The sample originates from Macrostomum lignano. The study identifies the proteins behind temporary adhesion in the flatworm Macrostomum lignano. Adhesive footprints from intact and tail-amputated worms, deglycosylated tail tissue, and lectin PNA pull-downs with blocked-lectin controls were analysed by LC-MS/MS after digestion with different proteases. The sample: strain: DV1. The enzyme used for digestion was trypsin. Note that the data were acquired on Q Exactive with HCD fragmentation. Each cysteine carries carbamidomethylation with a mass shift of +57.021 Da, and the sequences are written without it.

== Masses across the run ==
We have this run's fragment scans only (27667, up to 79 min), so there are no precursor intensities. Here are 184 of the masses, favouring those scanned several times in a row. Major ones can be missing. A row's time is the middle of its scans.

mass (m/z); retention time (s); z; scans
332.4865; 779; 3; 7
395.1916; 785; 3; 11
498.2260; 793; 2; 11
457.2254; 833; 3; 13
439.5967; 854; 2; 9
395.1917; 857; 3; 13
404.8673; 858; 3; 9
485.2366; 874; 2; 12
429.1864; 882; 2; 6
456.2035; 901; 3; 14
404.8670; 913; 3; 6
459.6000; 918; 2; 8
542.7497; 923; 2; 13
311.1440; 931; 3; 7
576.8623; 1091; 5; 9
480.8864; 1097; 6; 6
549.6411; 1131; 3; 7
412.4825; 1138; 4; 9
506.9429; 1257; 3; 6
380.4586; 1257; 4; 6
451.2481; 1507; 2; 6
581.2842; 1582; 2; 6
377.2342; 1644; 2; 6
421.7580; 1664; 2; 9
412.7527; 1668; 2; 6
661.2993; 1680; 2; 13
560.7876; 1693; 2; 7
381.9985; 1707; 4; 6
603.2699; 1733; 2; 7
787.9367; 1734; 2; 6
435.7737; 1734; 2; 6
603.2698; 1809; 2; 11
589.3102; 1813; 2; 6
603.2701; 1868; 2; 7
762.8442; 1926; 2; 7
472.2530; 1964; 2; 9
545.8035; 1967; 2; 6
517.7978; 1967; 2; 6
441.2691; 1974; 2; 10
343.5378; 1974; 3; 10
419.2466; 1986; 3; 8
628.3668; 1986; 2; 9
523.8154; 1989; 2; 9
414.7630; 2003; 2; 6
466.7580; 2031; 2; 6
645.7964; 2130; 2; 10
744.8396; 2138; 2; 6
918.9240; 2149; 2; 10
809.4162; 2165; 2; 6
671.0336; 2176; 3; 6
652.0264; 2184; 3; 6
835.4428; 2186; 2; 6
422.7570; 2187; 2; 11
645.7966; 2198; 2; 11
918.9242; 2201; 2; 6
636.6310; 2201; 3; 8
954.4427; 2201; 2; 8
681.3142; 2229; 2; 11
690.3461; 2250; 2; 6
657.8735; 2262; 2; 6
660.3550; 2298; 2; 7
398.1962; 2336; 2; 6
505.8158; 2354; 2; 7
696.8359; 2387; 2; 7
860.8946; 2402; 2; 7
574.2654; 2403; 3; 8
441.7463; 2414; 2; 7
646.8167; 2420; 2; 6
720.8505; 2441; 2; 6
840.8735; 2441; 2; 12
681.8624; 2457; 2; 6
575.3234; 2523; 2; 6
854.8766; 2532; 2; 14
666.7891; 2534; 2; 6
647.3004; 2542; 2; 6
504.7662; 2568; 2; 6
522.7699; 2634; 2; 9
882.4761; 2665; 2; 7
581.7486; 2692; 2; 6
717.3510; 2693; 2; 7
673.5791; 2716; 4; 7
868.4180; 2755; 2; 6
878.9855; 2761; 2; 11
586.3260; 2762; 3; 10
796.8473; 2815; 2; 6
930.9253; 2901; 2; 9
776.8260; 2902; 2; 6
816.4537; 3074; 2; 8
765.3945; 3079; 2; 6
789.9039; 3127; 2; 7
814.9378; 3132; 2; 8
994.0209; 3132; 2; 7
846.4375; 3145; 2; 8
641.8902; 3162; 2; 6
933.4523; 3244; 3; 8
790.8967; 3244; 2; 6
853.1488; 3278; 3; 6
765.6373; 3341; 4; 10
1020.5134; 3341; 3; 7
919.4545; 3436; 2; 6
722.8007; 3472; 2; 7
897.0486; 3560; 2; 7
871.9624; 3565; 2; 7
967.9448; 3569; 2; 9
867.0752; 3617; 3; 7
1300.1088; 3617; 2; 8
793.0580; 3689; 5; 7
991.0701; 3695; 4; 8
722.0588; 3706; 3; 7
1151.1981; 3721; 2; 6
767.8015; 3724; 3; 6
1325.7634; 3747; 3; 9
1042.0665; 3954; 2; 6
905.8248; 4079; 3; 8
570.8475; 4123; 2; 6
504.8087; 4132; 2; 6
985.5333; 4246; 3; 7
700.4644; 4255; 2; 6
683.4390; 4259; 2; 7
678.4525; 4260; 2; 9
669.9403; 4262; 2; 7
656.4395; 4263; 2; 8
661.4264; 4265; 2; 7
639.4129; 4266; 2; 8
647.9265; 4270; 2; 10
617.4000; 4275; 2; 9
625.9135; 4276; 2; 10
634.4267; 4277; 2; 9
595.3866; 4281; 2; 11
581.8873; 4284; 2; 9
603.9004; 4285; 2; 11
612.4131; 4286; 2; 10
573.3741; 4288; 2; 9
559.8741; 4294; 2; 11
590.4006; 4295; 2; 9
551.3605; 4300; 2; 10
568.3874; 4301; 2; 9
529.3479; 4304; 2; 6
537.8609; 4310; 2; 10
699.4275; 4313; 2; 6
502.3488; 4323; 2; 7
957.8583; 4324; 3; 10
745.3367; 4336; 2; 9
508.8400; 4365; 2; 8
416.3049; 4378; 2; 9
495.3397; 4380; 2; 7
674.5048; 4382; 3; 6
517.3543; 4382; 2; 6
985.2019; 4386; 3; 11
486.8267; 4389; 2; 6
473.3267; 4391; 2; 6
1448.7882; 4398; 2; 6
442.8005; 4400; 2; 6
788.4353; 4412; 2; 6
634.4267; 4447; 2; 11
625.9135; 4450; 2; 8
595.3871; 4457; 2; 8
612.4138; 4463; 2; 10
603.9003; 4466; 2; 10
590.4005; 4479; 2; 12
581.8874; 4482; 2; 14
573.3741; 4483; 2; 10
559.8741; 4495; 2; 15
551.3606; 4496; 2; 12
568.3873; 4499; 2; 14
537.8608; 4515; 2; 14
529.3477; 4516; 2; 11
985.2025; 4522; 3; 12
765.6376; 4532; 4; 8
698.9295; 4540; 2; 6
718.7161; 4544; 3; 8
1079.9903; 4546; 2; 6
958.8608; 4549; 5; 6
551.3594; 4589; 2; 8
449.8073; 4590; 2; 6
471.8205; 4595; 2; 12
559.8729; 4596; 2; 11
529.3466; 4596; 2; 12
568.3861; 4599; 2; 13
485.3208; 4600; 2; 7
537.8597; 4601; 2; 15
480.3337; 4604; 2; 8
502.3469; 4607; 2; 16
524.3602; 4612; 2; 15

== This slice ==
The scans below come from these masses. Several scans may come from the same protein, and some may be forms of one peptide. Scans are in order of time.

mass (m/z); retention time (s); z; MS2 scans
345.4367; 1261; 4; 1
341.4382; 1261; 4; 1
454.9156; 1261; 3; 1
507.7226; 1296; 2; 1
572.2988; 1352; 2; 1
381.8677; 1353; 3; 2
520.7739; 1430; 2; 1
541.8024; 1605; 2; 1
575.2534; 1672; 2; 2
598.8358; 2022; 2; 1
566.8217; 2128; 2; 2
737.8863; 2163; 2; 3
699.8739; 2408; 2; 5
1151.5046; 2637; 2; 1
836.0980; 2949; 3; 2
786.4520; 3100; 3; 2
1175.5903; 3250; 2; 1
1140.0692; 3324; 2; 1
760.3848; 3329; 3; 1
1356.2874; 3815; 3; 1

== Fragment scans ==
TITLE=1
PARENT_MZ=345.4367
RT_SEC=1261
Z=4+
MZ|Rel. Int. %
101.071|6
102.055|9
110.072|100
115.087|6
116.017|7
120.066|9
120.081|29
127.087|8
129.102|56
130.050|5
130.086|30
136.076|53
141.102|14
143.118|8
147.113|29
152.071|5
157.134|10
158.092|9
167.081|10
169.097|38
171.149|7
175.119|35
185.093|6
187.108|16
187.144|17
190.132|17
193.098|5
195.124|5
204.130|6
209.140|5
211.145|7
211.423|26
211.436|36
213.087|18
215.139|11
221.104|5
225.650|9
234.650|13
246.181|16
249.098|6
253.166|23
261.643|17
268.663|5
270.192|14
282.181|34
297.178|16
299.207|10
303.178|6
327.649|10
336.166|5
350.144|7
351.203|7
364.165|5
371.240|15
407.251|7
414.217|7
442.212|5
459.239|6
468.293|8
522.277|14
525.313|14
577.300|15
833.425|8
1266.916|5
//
Best candidate: LRHDVM(+15.99)EHVVK (high, 99%)
From: S-adenosylmethionine synthase (BOX15_Mlig014959g2, A0A267EMZ1)
Peak assignments: {"102.055": "immonium E", "110.072": "immonium H", "127.087": "b2-NH3++", "129.102": "y1-H2O+", "130.086": "y1-NH3+", "147.113": "y1+", "195.124": "b3-H2O++", "204.130": "b3++", "246.181": "y2+", "253.166": "b2-NH3+", "261.643": "b4++", "270.192": "b2+", "407.251": "b3+", "522.277": "b4+", "833.425": "b7-CH4SO+"}

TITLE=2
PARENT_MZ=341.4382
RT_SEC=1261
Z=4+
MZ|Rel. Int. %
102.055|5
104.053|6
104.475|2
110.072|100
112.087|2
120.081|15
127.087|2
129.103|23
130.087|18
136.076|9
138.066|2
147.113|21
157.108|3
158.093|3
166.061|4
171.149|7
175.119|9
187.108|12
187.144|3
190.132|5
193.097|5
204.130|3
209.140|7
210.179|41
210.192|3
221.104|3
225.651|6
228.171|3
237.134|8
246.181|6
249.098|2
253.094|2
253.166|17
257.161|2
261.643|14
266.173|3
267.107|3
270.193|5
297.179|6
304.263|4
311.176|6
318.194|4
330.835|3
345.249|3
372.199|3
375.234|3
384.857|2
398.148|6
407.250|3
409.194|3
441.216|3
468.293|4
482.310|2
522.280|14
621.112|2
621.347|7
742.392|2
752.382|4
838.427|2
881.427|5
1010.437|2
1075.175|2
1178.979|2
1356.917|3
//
Against scan 1, this peptide measures about 15.99 Da lighter. Shared peaks include that scan's b2+, b3+, b3++, b4+, b4++, y1+ and y2+.
Best candidate: LRHDVMEHVVK (high, 99%)
From: S-adenosylmethionine synthase (BOX15_Mlig014959g2, A0A267EMZ1)
Peak assignments: {"102.055": "immonium E", "104.053": "immonium M", "110.072": "immonium H", "112.087": "immonium R-NH3", "127.087": "b2-NH3++", "129.103": "y1-H2O+", "130.087": "y1-NH3+", "147.113": "y1+", "204.130": "b3++", "209.140": "internal-HV-CO", "228.171": "y2-H2O+", "237.134": "internal-HV", "246.181": "y2+", "249.098": "internal-EH-H2O", "253.094": "internal-HD", "253.166": "b2-NH3+", "261.643": "b4++", "267.107": "internal-EH", "270.193": "b2+", "311.176": "b5++", "345.249": "y3+", "398.148": "internal-MEH", "407.250": "b3+", "409.194": "internal-RHD", "441.216": "b7++", "482.310": "y4+", "522.280": "b4+", "621.347": "b5+", "742.392": "y6+", "752.382": "b6+", "881.427": "b7+"}

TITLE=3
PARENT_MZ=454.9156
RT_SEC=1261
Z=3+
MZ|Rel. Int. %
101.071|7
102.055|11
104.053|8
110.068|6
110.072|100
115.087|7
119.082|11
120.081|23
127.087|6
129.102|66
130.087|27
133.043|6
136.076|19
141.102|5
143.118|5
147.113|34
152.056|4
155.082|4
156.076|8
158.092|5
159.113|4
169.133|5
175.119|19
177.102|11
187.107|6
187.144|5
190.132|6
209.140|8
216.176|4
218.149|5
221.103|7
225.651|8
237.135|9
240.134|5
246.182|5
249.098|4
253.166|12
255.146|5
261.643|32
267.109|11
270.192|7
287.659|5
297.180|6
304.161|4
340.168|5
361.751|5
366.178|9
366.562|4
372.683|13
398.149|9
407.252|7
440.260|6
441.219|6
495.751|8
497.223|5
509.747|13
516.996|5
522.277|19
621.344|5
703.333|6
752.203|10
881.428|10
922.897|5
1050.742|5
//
The same neutral mass as scan 2, in a different charge state and at about the same time. Recurring here: that scan's b3+, b4+, b4++, b5+, b7+, b7++, y1+ and y2+.
Best candidate: LRHDVMEHVVK (high, 99%)
From: S-adenosylmethionine synthase (BOX15_Mlig014959g2, A0A267EMZ1)
Peak assignments: {"102.055": "immonium E", "104.053": "immonium M", "110.072": "immonium H", "127.087": "b2-NH3++", "129.102": "y1-H2O+", "130.087": "y1-NH3+", "147.113": "y1+", "209.140": "internal-HV-CO", "237.135": "internal-HV", "246.182": "y2+", "249.098": "internal-EH-H2O", "253.166": "b2-NH3+", "261.643": "b4++", "267.109": "internal-EH", "270.192": "b2+", "366.178": "internal-EHV", "398.149": "internal-MEH", "407.252": "b3+", "441.219": "b7++", "509.747": "b8++", "522.277": "b4+", "621.344": "b5+", "881.428": "b7+"}

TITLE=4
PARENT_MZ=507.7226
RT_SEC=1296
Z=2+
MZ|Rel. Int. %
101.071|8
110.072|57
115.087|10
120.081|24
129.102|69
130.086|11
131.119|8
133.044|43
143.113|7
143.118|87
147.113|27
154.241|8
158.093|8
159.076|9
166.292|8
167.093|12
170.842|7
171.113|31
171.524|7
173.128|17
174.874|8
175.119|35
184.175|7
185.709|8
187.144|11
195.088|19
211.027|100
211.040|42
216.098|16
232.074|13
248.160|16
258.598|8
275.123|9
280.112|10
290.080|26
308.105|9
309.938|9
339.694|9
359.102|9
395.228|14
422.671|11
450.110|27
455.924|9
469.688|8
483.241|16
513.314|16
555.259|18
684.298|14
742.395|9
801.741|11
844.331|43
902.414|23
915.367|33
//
Best candidate: VACECFTK (high, 99%)
From: S-adenosylmethionine synthase (BOX15_Mlig014959g2, A0A267EMZ1)
Peak assignments: {"120.081": "immonium F", "129.102": "y1-H2O+", "130.086": "y1-NH3+", "133.044": "immonium C(cam)", "143.118": "a2+", "147.113": "y1+", "171.113": "b2+", "248.160": "y2+", "395.228": "y3+", "422.671": "y6++", "450.110": "internal-CEC", "555.259": "y4+", "684.298": "y5+", "844.331": "y6+", "915.367": "y7+"}

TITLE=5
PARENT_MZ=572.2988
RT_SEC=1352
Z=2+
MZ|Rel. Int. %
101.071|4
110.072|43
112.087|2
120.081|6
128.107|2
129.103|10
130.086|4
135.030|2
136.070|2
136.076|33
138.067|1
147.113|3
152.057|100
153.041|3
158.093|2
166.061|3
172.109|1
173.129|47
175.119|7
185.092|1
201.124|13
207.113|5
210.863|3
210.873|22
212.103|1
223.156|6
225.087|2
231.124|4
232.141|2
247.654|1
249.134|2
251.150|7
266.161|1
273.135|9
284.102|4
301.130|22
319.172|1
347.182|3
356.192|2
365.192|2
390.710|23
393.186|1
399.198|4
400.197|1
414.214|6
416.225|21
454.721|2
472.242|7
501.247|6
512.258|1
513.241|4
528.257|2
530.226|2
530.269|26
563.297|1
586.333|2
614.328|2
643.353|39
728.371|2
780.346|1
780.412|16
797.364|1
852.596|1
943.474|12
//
Best candidate: TVYHLNPSGR (high, 99%)
From: S-adenosylmethionine synthase (BOX15_Mlig014959g2, A0A267EMZ1)
Peak assignments: {"110.072": "immonium H", "112.087": "immonium R-NH3", "136.076": "immonium Y", "158.093": "y1-NH3+", "173.129": "a2+", "175.119": "y1+", "185.092": "internal-PS", "201.124": "b2+", "212.103": "internal-NP", "223.156": "internal-HL-CO", "232.141": "y2+", "251.150": "internal-HL", "273.135": "internal-YH-CO", "301.130": "internal-YH", "319.172": "y3+", "365.192": "internal-HLN", "390.710": "y7++", "399.198": "y4-NH3+", "400.197": "internal-VYH", "414.214": "internal-YHL", "416.225": "y4+", "472.242": "y8++", "501.247": "b4+", "512.258": "y5-H2O+", "513.241": "y5-NH3+", "528.257": "internal-YHLN", "530.269": "y5+", "563.297": "parent-H2O++", "586.333": "a5+", "614.328": "b5+", "643.353": "y6+", "728.371": "b6+", "780.412": "y7+", "943.474": "y8+"}

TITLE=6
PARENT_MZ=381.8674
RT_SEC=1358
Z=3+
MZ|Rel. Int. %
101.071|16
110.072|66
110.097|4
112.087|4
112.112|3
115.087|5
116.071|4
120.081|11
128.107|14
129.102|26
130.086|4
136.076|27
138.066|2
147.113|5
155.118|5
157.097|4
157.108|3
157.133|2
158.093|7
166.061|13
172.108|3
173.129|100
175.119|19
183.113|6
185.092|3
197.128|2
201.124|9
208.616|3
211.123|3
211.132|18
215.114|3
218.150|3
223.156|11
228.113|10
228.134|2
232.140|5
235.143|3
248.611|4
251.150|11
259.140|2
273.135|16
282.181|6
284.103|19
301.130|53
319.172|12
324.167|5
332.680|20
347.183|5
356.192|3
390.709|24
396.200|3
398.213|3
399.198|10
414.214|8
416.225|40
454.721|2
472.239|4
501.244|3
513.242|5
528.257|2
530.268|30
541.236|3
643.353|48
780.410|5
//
The same neutral mass as scan 5, at another charge and at about the same time. Recurring here: that scan's y2+, y3+, y4+, y5+, y6+, y7+, y7++ and y8++.
Best candidate: TVYHLNPSGR (high, 99%)
From: S-adenosylmethionine synthase (BOX15_Mlig014959g2, A0A267EMZ1)
Peak assignments: {"110.072": "immonium H", "112.087": "immonium R-NH3", "136.076": "immonium Y", "157.097": "internal-PS-CO", "157.108": "y1-H2O+", "158.093": "y1-NH3+", "173.129": "a2+", "175.119": "y1+", "183.113": "b2-H2O+", "185.092": "internal-PS", "201.124": "b2+", "208.616": "y4++", "215.114": "y2-NH3+", "223.156": "internal-HL-CO", "228.134": "internal-LN", "232.140": "y2+", "251.150": "internal-HL", "273.135": "internal-YH-CO", "301.130": "internal-YH", "319.172": "y3+", "390.709": "y7++", "398.213": "y4-H2O+", "399.198": "y4-NH3+", "414.214": "internal-YHL", "416.225": "y4+", "472.239": "y8++", "501.244": "b4+", "513.242": "y5-NH3+", "528.257": "internal-YHLN", "530.268": "y5+", "643.353": "y6+", "780.410": "y7+"}

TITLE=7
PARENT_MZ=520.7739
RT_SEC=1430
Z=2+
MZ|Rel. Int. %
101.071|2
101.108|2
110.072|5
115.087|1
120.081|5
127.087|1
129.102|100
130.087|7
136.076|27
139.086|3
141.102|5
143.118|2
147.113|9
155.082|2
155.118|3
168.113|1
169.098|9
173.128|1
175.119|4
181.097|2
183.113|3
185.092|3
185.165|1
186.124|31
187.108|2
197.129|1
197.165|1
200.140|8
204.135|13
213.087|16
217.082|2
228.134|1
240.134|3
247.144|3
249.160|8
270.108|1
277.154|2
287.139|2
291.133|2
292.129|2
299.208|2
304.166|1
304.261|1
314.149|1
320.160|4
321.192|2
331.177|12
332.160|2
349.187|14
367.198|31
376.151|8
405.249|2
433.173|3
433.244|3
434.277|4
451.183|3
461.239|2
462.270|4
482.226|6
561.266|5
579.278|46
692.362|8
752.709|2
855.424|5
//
Best candidate: GKYIPDYGK (high, 99%)
From: Uncharacterized protein (BOX15_Mlig020479g1, A0A267ETW0)
Peak assignments: {"101.108": "immonium K", "129.102": "y1-H2O+", "130.087": "y1-NH3+", "136.076": "immonium Y", "147.113": "y1+", "168.113": "b2-H2O+", "169.098": "b2-NH3+", "185.092": "internal-PD-CO", "186.124": "b2+", "187.108": "y2-NH3+", "204.135": "y2+", "213.087": "internal-PD", "249.160": "internal-YI-CO", "277.154": "internal-YI", "321.192": "a3+", "331.177": "b3-H2O+", "332.160": "b3-NH3+", "349.187": "b3+", "367.198": "y3+", "376.151": "internal-PDY", "405.249": "internal-KYI", "433.173": "internal-PDYG", "434.277": "a4+", "462.270": "b4+", "482.226": "y4+", "561.266": "y5-H2O+", "579.278": "y5+", "692.362": "y6+", "855.424": "y7+"}

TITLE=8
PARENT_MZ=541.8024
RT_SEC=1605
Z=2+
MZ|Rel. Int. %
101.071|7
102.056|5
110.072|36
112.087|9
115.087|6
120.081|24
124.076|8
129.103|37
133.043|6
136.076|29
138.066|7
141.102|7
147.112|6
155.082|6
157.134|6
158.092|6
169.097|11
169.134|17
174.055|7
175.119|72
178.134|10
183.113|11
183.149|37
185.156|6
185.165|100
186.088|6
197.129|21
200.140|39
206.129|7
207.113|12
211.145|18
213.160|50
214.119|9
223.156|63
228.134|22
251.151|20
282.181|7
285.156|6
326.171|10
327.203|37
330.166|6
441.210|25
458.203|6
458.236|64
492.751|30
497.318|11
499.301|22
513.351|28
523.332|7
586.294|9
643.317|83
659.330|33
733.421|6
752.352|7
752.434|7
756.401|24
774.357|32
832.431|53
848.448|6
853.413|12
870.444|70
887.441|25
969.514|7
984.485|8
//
Best candidate: LVNLGQPADR (high, 99%)
From: Adenylate kinase (BOX15_Mlig029167g2, A0A267EG00)
Peak assignments: {"101.071": "immonium Q", "112.087": "immonium R-NH3", "141.102": "internal-PA-CO", "158.092": "y1-NH3+", "169.097": "internal-PA", "175.119": "y1+", "185.165": "a2+", "186.088": "internal-GQ", "200.140": "internal-NL-CO", "213.160": "b2+", "214.119": "internal-VN", "228.134": "internal-NL", "285.156": "internal-NLG", "327.203": "b3+", "441.210": "y4-NH3+", "458.236": "y4+", "586.294": "y5+", "643.317": "y6+", "756.401": "y7+", "853.413": "y8-NH3+", "870.444": "y8+", "969.514": "y9+"}

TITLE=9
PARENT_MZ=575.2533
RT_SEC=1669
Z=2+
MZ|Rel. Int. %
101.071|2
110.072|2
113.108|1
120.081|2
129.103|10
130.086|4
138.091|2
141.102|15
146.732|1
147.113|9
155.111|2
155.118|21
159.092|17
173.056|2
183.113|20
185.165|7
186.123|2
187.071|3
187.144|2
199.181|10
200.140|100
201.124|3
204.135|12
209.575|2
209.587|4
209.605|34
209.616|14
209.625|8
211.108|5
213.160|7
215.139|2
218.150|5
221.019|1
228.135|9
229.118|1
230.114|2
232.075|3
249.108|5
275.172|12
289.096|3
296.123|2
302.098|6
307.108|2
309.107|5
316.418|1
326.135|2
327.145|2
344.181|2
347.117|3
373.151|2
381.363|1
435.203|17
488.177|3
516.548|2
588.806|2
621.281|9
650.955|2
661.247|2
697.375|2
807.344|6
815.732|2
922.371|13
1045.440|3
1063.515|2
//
Best candidate: NIDGEWCAGK (high, 99%)
From: Uncharacterized protein (BOX15_Mlig020479g1, A0A267ETW0)
Peak assignments: {"129.103": "y1-H2O+", "130.086": "y1-NH3+", "147.113": "y1+", "159.092": "immonium W", "173.056": "internal-DG", "186.123": "y2-H2O+", "187.071": "internal-GE", "200.140": "a2+", "201.124": "internal-ID-CO", "204.135": "y2+", "211.108": "b2-NH3+", "228.135": "b2+", "229.118": "internal-ID", "232.075": "internal-CA", "275.172": "y3+", "289.096": "internal-CAG", "302.098": "internal-DGE", "326.135": "b3-NH3+", "347.117": "internal-WC", "373.151": "internal-GEW", "435.203": "y4+", "488.177": "internal-DGEW", "621.281": "y5+", "807.344": "y7+", "922.371": "y8+"}

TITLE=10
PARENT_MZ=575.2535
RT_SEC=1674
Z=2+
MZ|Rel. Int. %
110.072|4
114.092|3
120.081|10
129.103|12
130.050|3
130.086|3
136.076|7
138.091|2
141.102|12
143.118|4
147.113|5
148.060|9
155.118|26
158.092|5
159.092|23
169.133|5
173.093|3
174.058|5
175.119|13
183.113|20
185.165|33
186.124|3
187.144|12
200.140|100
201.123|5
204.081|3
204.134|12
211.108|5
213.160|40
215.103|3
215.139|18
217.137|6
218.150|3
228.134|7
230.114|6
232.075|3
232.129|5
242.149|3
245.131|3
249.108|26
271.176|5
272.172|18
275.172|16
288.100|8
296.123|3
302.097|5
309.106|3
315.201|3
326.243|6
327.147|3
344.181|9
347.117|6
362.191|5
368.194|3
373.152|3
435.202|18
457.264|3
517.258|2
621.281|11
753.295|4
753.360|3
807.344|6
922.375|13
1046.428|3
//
The same precursor as scan 9 and at about the same time. Recurring here: that scan's b2+, y1+, y2+, y3+, y4+, y5+, y7+ and y8+.
Best candidate: NIDGEWCAGK (high, 99%)
From: Uncharacterized protein (BOX15_Mlig020479g1, A0A267ETW0)
Peak assignments: {"129.103": "y1-H2O+", "130.086": "y1-NH3+", "147.113": "y1+", "159.092": "immonium W", "186.124": "y2-H2O+", "200.140": "a2+", "204.134": "y2+", "211.108": "b2-NH3+", "228.134": "b2+", "275.172": "y3+", "302.097": "internal-DGE", "373.152": "internal-GEW", "435.202": "y4+", "621.281": "y5+", "807.344": "y7+", "922.375": "y8+"}

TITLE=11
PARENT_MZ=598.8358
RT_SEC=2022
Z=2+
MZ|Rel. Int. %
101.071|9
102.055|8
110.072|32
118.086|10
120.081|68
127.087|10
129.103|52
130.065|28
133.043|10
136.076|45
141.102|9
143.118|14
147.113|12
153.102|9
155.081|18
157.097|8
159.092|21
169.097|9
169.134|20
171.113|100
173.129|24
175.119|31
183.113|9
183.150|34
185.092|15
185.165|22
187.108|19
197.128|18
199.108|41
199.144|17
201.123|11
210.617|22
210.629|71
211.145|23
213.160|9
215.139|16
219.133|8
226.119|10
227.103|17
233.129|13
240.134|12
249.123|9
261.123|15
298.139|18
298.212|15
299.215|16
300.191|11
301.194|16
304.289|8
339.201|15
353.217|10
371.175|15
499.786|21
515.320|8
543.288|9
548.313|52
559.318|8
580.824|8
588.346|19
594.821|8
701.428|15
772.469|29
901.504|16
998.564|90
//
Best candidate: TPPEAINLVSR (high, 99%)
From: Protein kinase domain-containing protein (A0A1I8IMH2)
Peak assignments: {"102.055": "immonium E", "171.113": "a2+", "175.119": "y1+", "199.108": "b2+", "298.139": "internal-PEA", "300.191": "internal-LVS", "499.786": "y9++", "548.313": "y10++", "588.346": "y5+", "701.428": "y6+", "772.469": "y7+", "901.504": "y8+", "998.564": "y9+"}

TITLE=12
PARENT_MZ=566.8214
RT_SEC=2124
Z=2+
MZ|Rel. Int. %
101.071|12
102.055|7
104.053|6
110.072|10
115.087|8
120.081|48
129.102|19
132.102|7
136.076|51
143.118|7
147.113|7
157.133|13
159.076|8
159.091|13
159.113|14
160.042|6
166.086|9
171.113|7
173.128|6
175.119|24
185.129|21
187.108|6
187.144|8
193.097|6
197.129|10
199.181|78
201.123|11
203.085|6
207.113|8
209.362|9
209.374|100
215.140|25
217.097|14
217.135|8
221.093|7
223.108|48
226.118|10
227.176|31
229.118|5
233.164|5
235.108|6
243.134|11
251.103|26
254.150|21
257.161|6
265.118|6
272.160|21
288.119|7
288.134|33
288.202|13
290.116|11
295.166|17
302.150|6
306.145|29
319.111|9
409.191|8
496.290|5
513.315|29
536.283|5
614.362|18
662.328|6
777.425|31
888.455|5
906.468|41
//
Best candidate: LLEYTPQLR (high, 99%)
From: Protein kinase domain-containing protein (A0A1I8IMH2)
Peak assignments: {"101.071": "immonium Q", "102.055": "immonium E", "136.076": "immonium Y", "175.119": "y1+", "199.181": "a2+", "227.176": "b2+", "257.161": "y4++", "288.202": "y2+", "496.290": "y4-NH3+", "513.315": "y4+", "614.362": "y5+", "777.425": "y6+", "888.455": "y7-H2O+", "906.468": "y7+"}

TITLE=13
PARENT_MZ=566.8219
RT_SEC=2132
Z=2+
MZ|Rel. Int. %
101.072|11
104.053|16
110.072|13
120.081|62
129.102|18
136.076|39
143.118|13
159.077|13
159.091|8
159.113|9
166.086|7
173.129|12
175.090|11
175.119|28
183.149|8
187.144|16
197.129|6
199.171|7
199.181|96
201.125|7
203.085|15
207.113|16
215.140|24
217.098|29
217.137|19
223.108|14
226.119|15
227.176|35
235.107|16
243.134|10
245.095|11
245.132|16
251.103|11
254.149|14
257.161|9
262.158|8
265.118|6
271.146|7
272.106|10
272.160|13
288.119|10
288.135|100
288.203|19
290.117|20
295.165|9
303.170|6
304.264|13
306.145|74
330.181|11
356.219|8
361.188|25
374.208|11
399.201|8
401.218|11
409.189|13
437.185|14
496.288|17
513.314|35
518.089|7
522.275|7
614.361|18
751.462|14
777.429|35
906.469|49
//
Same precursor as scan 12 and at about the same time. Recurring here: that scan's b2+, y1+, y2+, y4+, y4++, y5+, y6+ and y7+.
Best candidate: LLEYTPQLR (high, 99%)
From: Protein kinase domain-containing protein (A0A1I8IMH2)
Peak assignments: {"101.072": "immonium Q", "136.076": "immonium Y", "175.119": "y1+", "199.181": "a2+", "227.176": "b2+", "257.161": "y4++", "288.203": "y2+", "356.219": "b3+", "496.288": "y4-NH3+", "513.314": "y4+", "614.361": "y5+", "777.429": "y6+", "906.469": "y7+"}

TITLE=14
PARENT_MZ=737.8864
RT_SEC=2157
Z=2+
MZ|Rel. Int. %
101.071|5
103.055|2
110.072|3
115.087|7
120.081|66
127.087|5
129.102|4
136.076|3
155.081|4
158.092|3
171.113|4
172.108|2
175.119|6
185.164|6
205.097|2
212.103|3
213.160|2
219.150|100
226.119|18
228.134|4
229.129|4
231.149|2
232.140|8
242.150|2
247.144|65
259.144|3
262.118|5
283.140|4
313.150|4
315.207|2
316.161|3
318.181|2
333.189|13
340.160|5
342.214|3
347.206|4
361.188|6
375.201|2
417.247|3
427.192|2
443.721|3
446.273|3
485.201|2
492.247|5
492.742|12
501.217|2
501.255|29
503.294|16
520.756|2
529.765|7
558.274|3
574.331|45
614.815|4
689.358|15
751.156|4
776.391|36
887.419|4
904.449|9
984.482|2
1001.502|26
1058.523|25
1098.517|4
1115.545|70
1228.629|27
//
Best candidate: FVIGGPQSDAGLTGR (high, 99%)
From: S-adenosylmethionine synthase (BOX15_Mlig014959g2, A0A267EMZ1)
Peak assignments: {"101.071": "immonium Q", "120.081": "immonium F", "127.087": "internal-GP-CO", "155.081": "internal-GP", "158.092": "y1-NH3+", "171.113": "internal-IG", "175.119": "y1+", "185.164": "internal-VI-CO", "212.103": "internal-GGP", "213.160": "internal-VI", "219.150": "a2+", "226.119": "internal-PQ", "228.134": "internal-IGG", "232.140": "y2+", "242.150": "internal-AGL", "247.144": "b2+", "283.140": "internal-GPQ", "313.150": "internal-PQS", "316.161": "y3-NH3+", "333.189": "y3+", "340.160": "internal-GGPQ", "342.214": "b3-H2O+", "417.247": "b4+", "443.721": "y9-H2O++", "446.273": "y4+", "492.247": "y10-H2O++", "492.742": "y10-NH3++", "501.255": "y10++", "503.294": "y5+", "520.756": "y11-H2O++", "529.765": "y11++", "558.274": "y12++", "574.331": "y6+", "614.815": "y13++", "689.358": "y7+", "776.391": "y8+", "887.419": "y9-NH3+", "904.449": "y9+", "984.482": "y10-NH3+", "1001.502": "y10+", "1058.523": "y11+", "1098.517": "y12-NH3+", "1115.545": "y12+", "1228.629": "y13+"}

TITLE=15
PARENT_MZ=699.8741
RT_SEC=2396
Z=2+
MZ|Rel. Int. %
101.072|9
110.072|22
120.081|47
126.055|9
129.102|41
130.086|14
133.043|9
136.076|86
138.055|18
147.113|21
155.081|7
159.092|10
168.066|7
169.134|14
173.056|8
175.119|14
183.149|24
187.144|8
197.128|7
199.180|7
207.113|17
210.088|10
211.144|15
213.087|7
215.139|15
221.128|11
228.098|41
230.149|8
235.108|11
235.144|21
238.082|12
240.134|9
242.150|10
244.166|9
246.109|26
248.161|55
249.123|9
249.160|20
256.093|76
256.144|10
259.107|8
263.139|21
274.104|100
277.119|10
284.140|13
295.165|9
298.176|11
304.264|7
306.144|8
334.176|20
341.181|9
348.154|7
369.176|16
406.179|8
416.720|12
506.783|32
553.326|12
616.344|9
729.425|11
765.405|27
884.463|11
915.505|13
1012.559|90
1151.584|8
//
Best candidate: DGTLPWLRPDTK (high, 99%)
From: S-adenosylmethionine synthase (BOX15_Mlig014959g2, A0A267EMZ1)
Peak assignments: {"129.102": "y1-H2O+", "130.086": "y1-NH3+", "147.113": "y1+", "159.092": "immonium W", "173.056": "b2+", "183.149": "internal-LP-CO", "187.144": "internal-TL-CO", "197.128": "internal-TL-H2O", "211.144": "internal-LP", "213.087": "internal-PD", "215.139": "internal-TL", "230.149": "y2-H2O+", "246.109": "a3+", "248.161": "y2+", "256.093": "b3-H2O+", "256.144": "internal-PW-CO", "274.104": "b3+", "284.140": "internal-PW", "369.176": "b4-H2O+", "506.783": "y8++", "553.326": "internal-PWLR", "616.344": "y5+", "729.425": "y6+", "765.405": "internal-PWLRPD", "915.505": "y7+", "1012.559": "y8+", "1151.584": "b10+"}

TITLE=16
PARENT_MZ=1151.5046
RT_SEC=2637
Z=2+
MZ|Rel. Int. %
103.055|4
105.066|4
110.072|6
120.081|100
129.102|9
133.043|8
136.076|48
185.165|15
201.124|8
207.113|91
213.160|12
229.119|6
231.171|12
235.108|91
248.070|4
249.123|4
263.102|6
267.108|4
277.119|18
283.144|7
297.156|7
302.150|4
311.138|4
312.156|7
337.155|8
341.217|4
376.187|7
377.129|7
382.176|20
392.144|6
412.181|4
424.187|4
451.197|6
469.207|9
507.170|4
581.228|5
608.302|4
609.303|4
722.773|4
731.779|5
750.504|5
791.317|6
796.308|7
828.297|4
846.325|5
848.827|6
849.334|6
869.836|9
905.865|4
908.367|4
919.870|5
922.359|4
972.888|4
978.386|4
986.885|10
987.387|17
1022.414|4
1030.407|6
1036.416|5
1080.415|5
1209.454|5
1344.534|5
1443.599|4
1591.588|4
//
Best candidate: AYFSCGGAEHEKEDDFEVLV (high, 99%)
From: Uncharacterized protein (BOX15_Mlig020479g1, A0A267ETW0)
Peak assignments: {"110.072": "immonium H", "120.081": "immonium F", "133.043": "immonium C(cam)", "136.076": "immonium Y", "201.124": "internal-EV-CO", "207.113": "a2+", "213.160": "y2-H2O+", "229.119": "internal-EV", "231.171": "y2+", "235.108": "b2+", "248.070": "internal-SC", "249.123": "internal-FE-CO", "263.102": "internal-DF", "267.108": "internal-EH", "277.119": "internal-FE", "283.144": "internal-YF-CO", "311.138": "internal-YF", "376.187": "internal-FEV", "382.176": "b3+", "392.144": "internal-DFE", "451.197": "b4-H2O+", "469.207": "b4+", "507.170": "internal-EDDF", "791.317": "b14++", "796.308": "b8-H2O+", "848.827": "b15++", "849.334": "b15++ isotope", "922.359": "b16++", "986.885": "b17++", "987.387": "b17++ isotope", "1036.416": "b18++", "1080.415": "b10+", "1209.454": "b11+"}

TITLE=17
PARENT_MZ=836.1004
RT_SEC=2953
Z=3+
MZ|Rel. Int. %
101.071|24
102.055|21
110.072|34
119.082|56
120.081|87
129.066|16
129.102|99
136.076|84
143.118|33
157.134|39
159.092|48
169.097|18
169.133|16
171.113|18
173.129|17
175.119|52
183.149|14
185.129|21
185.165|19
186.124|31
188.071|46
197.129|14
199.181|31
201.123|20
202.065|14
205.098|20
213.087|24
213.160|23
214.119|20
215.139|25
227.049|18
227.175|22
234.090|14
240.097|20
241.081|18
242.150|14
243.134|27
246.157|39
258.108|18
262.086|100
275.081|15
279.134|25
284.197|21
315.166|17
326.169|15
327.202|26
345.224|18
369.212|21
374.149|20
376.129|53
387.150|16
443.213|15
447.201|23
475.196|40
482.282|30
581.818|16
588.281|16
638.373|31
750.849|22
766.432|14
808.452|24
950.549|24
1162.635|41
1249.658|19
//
Best candidate: TCNVLVALEEQSPDIAQGVHVAR (fairly high, 90%)
From: S-adenosylmethionine synthase (BOX15_Mlig014959g2, A0A267EMZ1)
Peak assignments: {"101.071": "immonium Q", "102.055": "immonium E", "110.072": "immonium H", "175.119": "y1+", "234.090": "a2+", "246.157": "y2+", "262.086": "b2+", "284.197": "internal-LVA", "326.169": "internal-PDI", "327.202": "internal-NVL", "345.224": "y3+", "374.149": "internal-CNV", "376.129": "b3+", "387.150": "internal-EEQ", "443.213": "internal-ALEE", "447.201": "a4+", "475.196": "b4+", "482.282": "y4+", "581.818": "y11++", "588.281": "b5+", "638.373": "y6+", "766.432": "y7+", "950.549": "y9+", "1162.635": "y11+", "1249.658": "y12+"}

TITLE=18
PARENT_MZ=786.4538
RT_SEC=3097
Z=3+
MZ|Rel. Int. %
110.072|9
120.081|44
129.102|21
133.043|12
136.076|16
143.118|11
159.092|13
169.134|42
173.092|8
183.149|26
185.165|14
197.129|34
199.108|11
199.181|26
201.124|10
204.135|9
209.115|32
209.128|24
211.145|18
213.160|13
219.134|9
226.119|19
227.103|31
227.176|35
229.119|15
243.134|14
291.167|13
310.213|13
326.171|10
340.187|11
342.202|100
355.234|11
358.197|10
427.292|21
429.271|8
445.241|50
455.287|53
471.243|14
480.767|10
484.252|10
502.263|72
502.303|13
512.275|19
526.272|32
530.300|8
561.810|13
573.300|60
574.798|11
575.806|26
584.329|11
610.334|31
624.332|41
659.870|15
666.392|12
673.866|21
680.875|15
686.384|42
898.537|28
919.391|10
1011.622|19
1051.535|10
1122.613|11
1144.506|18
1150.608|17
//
Best candidate: VPELARPLNCPVLLVIAGPGSGK (high, 99%)
From: Adenylate kinase (BOX15_Mlig029167g2, A0A267EG00)
Peak assignments: {"129.102": "y1-H2O+", "133.043": "immonium C(cam)", "169.134": "a2+", "197.129": "b2+", "204.135": "y2+", "226.119": "internal-AGP", "291.167": "y3+", "310.213": "internal-PVL", "326.171": "b3+", "340.187": "internal-PEL", "445.241": "y5+", "484.252": "y6-H2O+", "502.263": "y6+", "573.300": "y7+", "575.806": "b10++", "624.332": "b11++", "666.392": "b6+", "673.866": "b12++", "686.384": "y8+", "898.537": "y10+", "1011.622": "y11+", "1122.613": "a10+", "1150.608": "b10+"}

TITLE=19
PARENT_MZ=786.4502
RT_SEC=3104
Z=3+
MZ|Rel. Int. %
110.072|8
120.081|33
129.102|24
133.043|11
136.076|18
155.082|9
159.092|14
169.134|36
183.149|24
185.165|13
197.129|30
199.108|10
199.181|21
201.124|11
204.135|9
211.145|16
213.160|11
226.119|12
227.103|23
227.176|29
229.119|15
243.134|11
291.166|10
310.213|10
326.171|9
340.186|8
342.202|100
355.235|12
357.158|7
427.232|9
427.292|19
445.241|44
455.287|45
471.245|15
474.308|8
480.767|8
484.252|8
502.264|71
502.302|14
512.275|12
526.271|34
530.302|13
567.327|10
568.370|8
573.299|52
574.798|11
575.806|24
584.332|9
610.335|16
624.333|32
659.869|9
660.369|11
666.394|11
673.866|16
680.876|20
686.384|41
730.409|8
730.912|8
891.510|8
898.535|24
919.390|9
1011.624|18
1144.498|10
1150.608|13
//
The same precursor as scan 18 and at about the same time. Recurring here: scan 18's y2+, y3+, y5+, y6+, y7+, y8+, y10+ and y11+.
Best candidate: VPELARPLNCPVLLVIAGPGSGK (high, 99%)
From: Adenylate kinase (BOX15_Mlig029167g2, A0A267EG00)
Peak assignments: {"129.102": "y1-H2O+", "133.043": "immonium C(cam)", "169.134": "a2+", "197.129": "b2+", "204.135": "y2+", "226.119": "internal-AGP", "291.166": "y3+", "310.213": "internal-PVL", "326.171": "b3+", "340.186": "internal-PEL", "357.158": "internal-CPV", "427.232": "y5-H2O+", "445.241": "y5+", "484.252": "y6-H2O+", "502.264": "y6+", "567.327": "internal-PELAR", "573.299": "y7+", "575.806": "b10++", "624.333": "b11++", "666.394": "b6+", "673.866": "b12++", "686.384": "y8+", "730.409": "b13++", "730.912": "b13++ isotope", "898.535": "y10+", "1011.624": "y11+", "1150.608": "b10+"}

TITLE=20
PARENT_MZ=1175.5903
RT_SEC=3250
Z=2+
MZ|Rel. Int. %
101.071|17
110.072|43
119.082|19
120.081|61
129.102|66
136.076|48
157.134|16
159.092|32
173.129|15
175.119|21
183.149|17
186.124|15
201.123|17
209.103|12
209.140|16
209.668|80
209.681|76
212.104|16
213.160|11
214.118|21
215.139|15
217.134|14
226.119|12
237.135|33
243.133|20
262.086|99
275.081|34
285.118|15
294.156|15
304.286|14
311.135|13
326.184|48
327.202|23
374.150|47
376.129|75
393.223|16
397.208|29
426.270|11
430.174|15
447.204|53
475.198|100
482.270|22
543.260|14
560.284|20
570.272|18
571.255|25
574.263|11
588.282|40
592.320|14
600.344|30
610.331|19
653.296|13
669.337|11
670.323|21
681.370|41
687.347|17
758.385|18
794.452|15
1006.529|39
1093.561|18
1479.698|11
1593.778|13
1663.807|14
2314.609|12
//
Against scan 17, this peptide measures about 156.11 Da lighter. Shared peaks include scan 17's b2+, b3+, b4+ and b5+. Moved by the same mass: that scan's y6+ to 482.270 (y5+ here), y7+ to 610.331 (y6+ here), y9+ to 794.452 (y8+ here), y11+ to 1006.529 (y10+ here), y12+ to 1093.561 (y11+ here).
Best candidate: TCNVLVALEEQSPDIAQGVHVA (high, 99%)
From: S-adenosylmethionine synthase (BOX15_Mlig014959g2, A0A267EMZ1)
Peak assignments: {"101.071": "immonium Q", "110.072": "immonium H", "262.086": "b2+", "294.156": "internal-GVH", "326.184": "y3+", "327.202": "internal-NVL", "374.150": "internal-CNV", "376.129": "b3+", "393.223": "internal-GVHV", "397.208": "internal-PDIA", "426.270": "internal-NVLV", "447.204": "a4+", "475.198": "b4+", "482.270": "y5+", "560.284": "a5+", "570.272": "b5-H2O+", "571.255": "b5-NH3+", "588.282": "b5+", "610.331": "y6+", "669.337": "b6-H2O+", "670.323": "b6-NH3+", "681.370": "y7+", "687.347": "b6+", "758.385": "b7+", "794.452": "y8+", "1006.529": "y10+", "1093.561": "y11+", "1479.698": "y14+"}

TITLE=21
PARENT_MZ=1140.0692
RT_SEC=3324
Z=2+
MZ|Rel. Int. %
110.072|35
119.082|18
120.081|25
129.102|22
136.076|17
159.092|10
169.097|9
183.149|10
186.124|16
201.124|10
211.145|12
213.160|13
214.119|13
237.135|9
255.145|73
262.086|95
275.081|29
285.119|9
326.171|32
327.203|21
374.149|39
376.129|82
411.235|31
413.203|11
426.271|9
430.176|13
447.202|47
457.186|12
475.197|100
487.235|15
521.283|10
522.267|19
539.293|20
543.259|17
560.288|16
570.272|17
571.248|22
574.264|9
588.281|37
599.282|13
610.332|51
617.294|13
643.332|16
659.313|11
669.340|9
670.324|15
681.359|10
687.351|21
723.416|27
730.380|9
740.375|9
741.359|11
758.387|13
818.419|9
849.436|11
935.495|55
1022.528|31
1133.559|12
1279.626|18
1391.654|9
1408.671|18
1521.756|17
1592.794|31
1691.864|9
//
Against scan 20, the neutral mass is about 71.04 Da lighter. The peaks in common include scan 20's b2+, b3+, b4+, b5+, b6+ and b7+. Shifted by that mass: scan 20's y3+ to 255.145 (y2+ here), y5+ to 411.235 (y4+ here), y6+ to 539.293 (y5+ here), y7+ to 610.332 (y6+ here), y8+ to 723.416 (y7+ here).
Best candidate: TCNVLVALEEQSPDIAQGVHV (high, 99%)
From: S-adenosylmethionine synthase (BOX15_Mlig014959g2, A0A267EMZ1)
Peak assignments: {"110.072": "immonium H", "186.124": "internal-NV-CO", "213.160": "internal-VL", "214.119": "internal-NV", "237.135": "y2-H2O+", "255.145": "y2+", "262.086": "b2+", "275.081": "internal-CN", "326.171": "internal-PDI", "327.203": "internal-NVL", "374.149": "internal-CNV", "376.129": "b3+", "411.235": "y4+", "413.203": "internal-SPDI", "426.271": "internal-NVLV", "447.202": "a4+", "457.186": "b4-H2O+", "475.197": "b4+", "487.235": "internal-CNVL", "522.267": "y5-NH3+", "539.293": "y5+", "560.288": "a5+", "570.272": "b5-H2O+", "588.281": "b5+", "610.332": "y6+", "669.340": "b6-H2O+", "670.324": "b6-NH3+", "687.351": "b6+", "723.416": "y7+", "740.375": "b7-H2O+", "741.359": "b7-NH3+", "758.387": "b7+", "935.495": "y9+", "1022.528": "y10+", "1133.559": "y11-NH3+", "1279.626": "y12+", "1391.654": "y13-NH3+", "1408.671": "y13+", "1521.756": "y14+", "1592.794": "y15+", "1691.864": "y16+"}

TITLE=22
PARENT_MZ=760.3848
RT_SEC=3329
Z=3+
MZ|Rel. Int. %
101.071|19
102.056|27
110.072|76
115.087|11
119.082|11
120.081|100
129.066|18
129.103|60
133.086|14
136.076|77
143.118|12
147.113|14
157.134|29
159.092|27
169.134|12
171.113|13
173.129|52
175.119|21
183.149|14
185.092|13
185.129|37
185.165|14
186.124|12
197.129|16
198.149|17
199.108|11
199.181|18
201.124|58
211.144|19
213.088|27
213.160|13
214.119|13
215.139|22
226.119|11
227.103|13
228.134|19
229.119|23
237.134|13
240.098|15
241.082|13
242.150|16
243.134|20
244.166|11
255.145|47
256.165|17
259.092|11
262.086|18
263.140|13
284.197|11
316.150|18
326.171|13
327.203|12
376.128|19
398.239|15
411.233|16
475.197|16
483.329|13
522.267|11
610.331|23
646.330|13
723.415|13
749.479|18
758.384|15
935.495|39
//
The same neutral mass as scan 21, in a different charge state and at about the same time. The peaks in common include scan 21's b3+, b4+, b7+, y2+, y4+, y6+, y7+ and y9+.
Best candidate: TCNVLVALEEQSPDIAQGVHV (fairly high, 90%)
From: S-adenosylmethionine synthase (BOX15_Mlig014959g2, A0A267EMZ1)
Peak assignments: {"101.071": "immonium Q", "102.056": "immonium E", "110.072": "immonium H", "237.134": "y2-H2O+", "255.145": "y2+", "262.086": "b2+", "284.197": "internal-LVA", "326.171": "internal-PDI", "327.203": "internal-NVL", "376.128": "b3+", "411.233": "y4+", "475.197": "b4+", "522.267": "y5-NH3+", "610.331": "y6+", "723.415": "y7+", "758.384": "b7+", "935.495": "y9+"}

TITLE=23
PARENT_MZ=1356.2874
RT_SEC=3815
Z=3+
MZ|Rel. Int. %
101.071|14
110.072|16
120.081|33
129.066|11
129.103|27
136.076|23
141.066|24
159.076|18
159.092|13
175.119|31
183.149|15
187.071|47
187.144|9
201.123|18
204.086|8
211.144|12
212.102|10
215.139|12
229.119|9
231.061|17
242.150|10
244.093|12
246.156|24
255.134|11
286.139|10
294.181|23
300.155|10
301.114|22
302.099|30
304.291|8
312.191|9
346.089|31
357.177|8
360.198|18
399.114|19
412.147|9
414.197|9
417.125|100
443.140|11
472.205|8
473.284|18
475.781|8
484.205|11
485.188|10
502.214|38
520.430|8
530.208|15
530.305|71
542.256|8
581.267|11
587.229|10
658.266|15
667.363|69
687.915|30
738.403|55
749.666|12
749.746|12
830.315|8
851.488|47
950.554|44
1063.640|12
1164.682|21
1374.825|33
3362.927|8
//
Best candidate: ADDDIGAGDQGLMFGYATDETEECMPLTIVLAHGLNAR (high, 99%)
From: S-adenosylmethionine synthase (BOX15_Mlig014959g2, A0A267EMZ1)
Peak assignments: {"101.071": "immonium Q", "110.072": "immonium H", "120.081": "immonium F", "129.066": "internal-GA", "136.076": "immonium Y", "159.076": "a2+", "175.119": "y1+", "183.149": "internal-PL-CO", "187.071": "b2+", "187.144": "internal-LT-CO", "201.123": "internal-DI-CO", "211.144": "internal-PL", "215.139": "internal-LT", "229.119": "internal-DI", "231.061": "internal-DD", "242.150": "internal-IGA", "244.093": "internal-DQ", "246.156": "y2+", "286.139": "internal-DIG", "294.181": "internal-PLT-H2O", "301.114": "internal-GDQ", "302.099": "b3+", "312.191": "internal-PLT", "346.089": "internal-DDD", "357.177": "internal-DIGA", "360.198": "y3+", "399.114": "b4-H2O+", "414.197": "internal-DQGL", "417.125": "b4+", "473.284": "y4+", "475.781": "y9++", "502.214": "a5+", "530.208": "b5+", "530.305": "y5+", "587.229": "b6+", "658.266": "b7+", "667.363": "y6+", "687.915": "y13++", "738.403": "y7+", "830.315": "b9+", "851.488": "y8+", "950.554": "y9+", "1063.640": "y10+", "1164.682": "y11+", "1374.825": "y13+"}

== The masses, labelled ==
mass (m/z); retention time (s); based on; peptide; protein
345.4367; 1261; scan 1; LRHDVM(+15.99)EHVVK; S-adenosylmethionine synthase (A0A267EMZ1)
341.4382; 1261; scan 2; LRHDVMEHVVK; S-adenosylmethionine synthase (A0A267EMZ1)
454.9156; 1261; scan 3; LRHDVMEHVVK; S-adenosylmethionine synthase (A0A267EMZ1)
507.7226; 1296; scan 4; VACECFTK; S-adenosylmethionine synthase (A0A267EMZ1)
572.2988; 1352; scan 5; TVYHLNPSGR; S-adenosylmethionine synthase (A0A267EMZ1)
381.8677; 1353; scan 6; TVYHLNPSGR; S-adenosylmethionine synthase (A0A267EMZ1)
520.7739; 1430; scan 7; GKYIPDYGK; Uncharacterized protein (A0A267ETW0)
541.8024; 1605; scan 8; LVNLGQPADR; Adenylate kinase (A0A267EG00)
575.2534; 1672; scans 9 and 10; NIDGEWCAGK; Uncharacterized protein (A0A267ETW0)
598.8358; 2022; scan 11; TPPEAINLVSR; Protein kinase domain-containing protein (A0A1I8IMH2)
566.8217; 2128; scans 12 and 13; LLEYTPQLR; Protein kinase domain-containing protein (A0A1I8IMH2)
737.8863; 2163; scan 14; FVIGGPQSDAGLTGR; S-adenosylmethionine synthase (A0A267EMZ1)
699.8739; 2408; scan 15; DGTLPWLRPDTK; S-adenosylmethionine synthase (A0A267EMZ1)
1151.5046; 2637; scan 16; AYFSCGGAEHEKEDDFEVLV; Uncharacterized protein (A0A267ETW0)
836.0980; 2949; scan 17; TCNVLVALEEQSPDIAQGVHVAR; S-adenosylmethionine synthase (A0A267EMZ1)
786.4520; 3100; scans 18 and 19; VPELARPLNCPVLLVIAGPGSGK; Adenylate kinase (A0A267EG00)
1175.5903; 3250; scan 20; TCNVLVALEEQSPDIAQGVHVA; S-adenosylmethionine synthase (A0A267EMZ1)
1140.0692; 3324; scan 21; TCNVLVALEEQSPDIAQGVHV; S-adenosylmethionine synthase (A0A267EMZ1)
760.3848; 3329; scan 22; TCNVLVALEEQSPDIAQGVHV; S-adenosylmethionine synthase (A0A267EMZ1)
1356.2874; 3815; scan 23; ADDDIGAGDQGLMFGYATDETEECMPLTIVLAHGLNAR; S-adenosylmethionine synthase (A0A267EMZ1)

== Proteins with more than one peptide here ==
- Scans 1, 2, 3, 4, 5, 6, 14, 15, 17, 20, 21, 22 and 23: 9 peptides of S-adenosylmethionine synthase (BOX15_Mlig014959g2, A0A267EMZ1). These scans cover residues 48-55, 97-157, 164-175, 212-222 and 234-258 of its 389 residues.
- Scans 7, 9, 10 and 16: 3 peptides of Uncharacterized protein (BOX15_Mlig020479g1, A0A267ETW0). These scans cover residues 122-158 of its 164 residues.
- Scans 8, 18 and 19: 2 peptides of Adenylate kinase (BOX15_Mlig029167g2, A0A267EG00). These scans cover residues 111-133 and 325-334 of its 561 residues.
- Scans 11, 12 and 13: 2 peptides of Protein kinase domain-containing protein (A0A1I8IMH2). These scans cover residues 1199-1218 of its 1313 residues.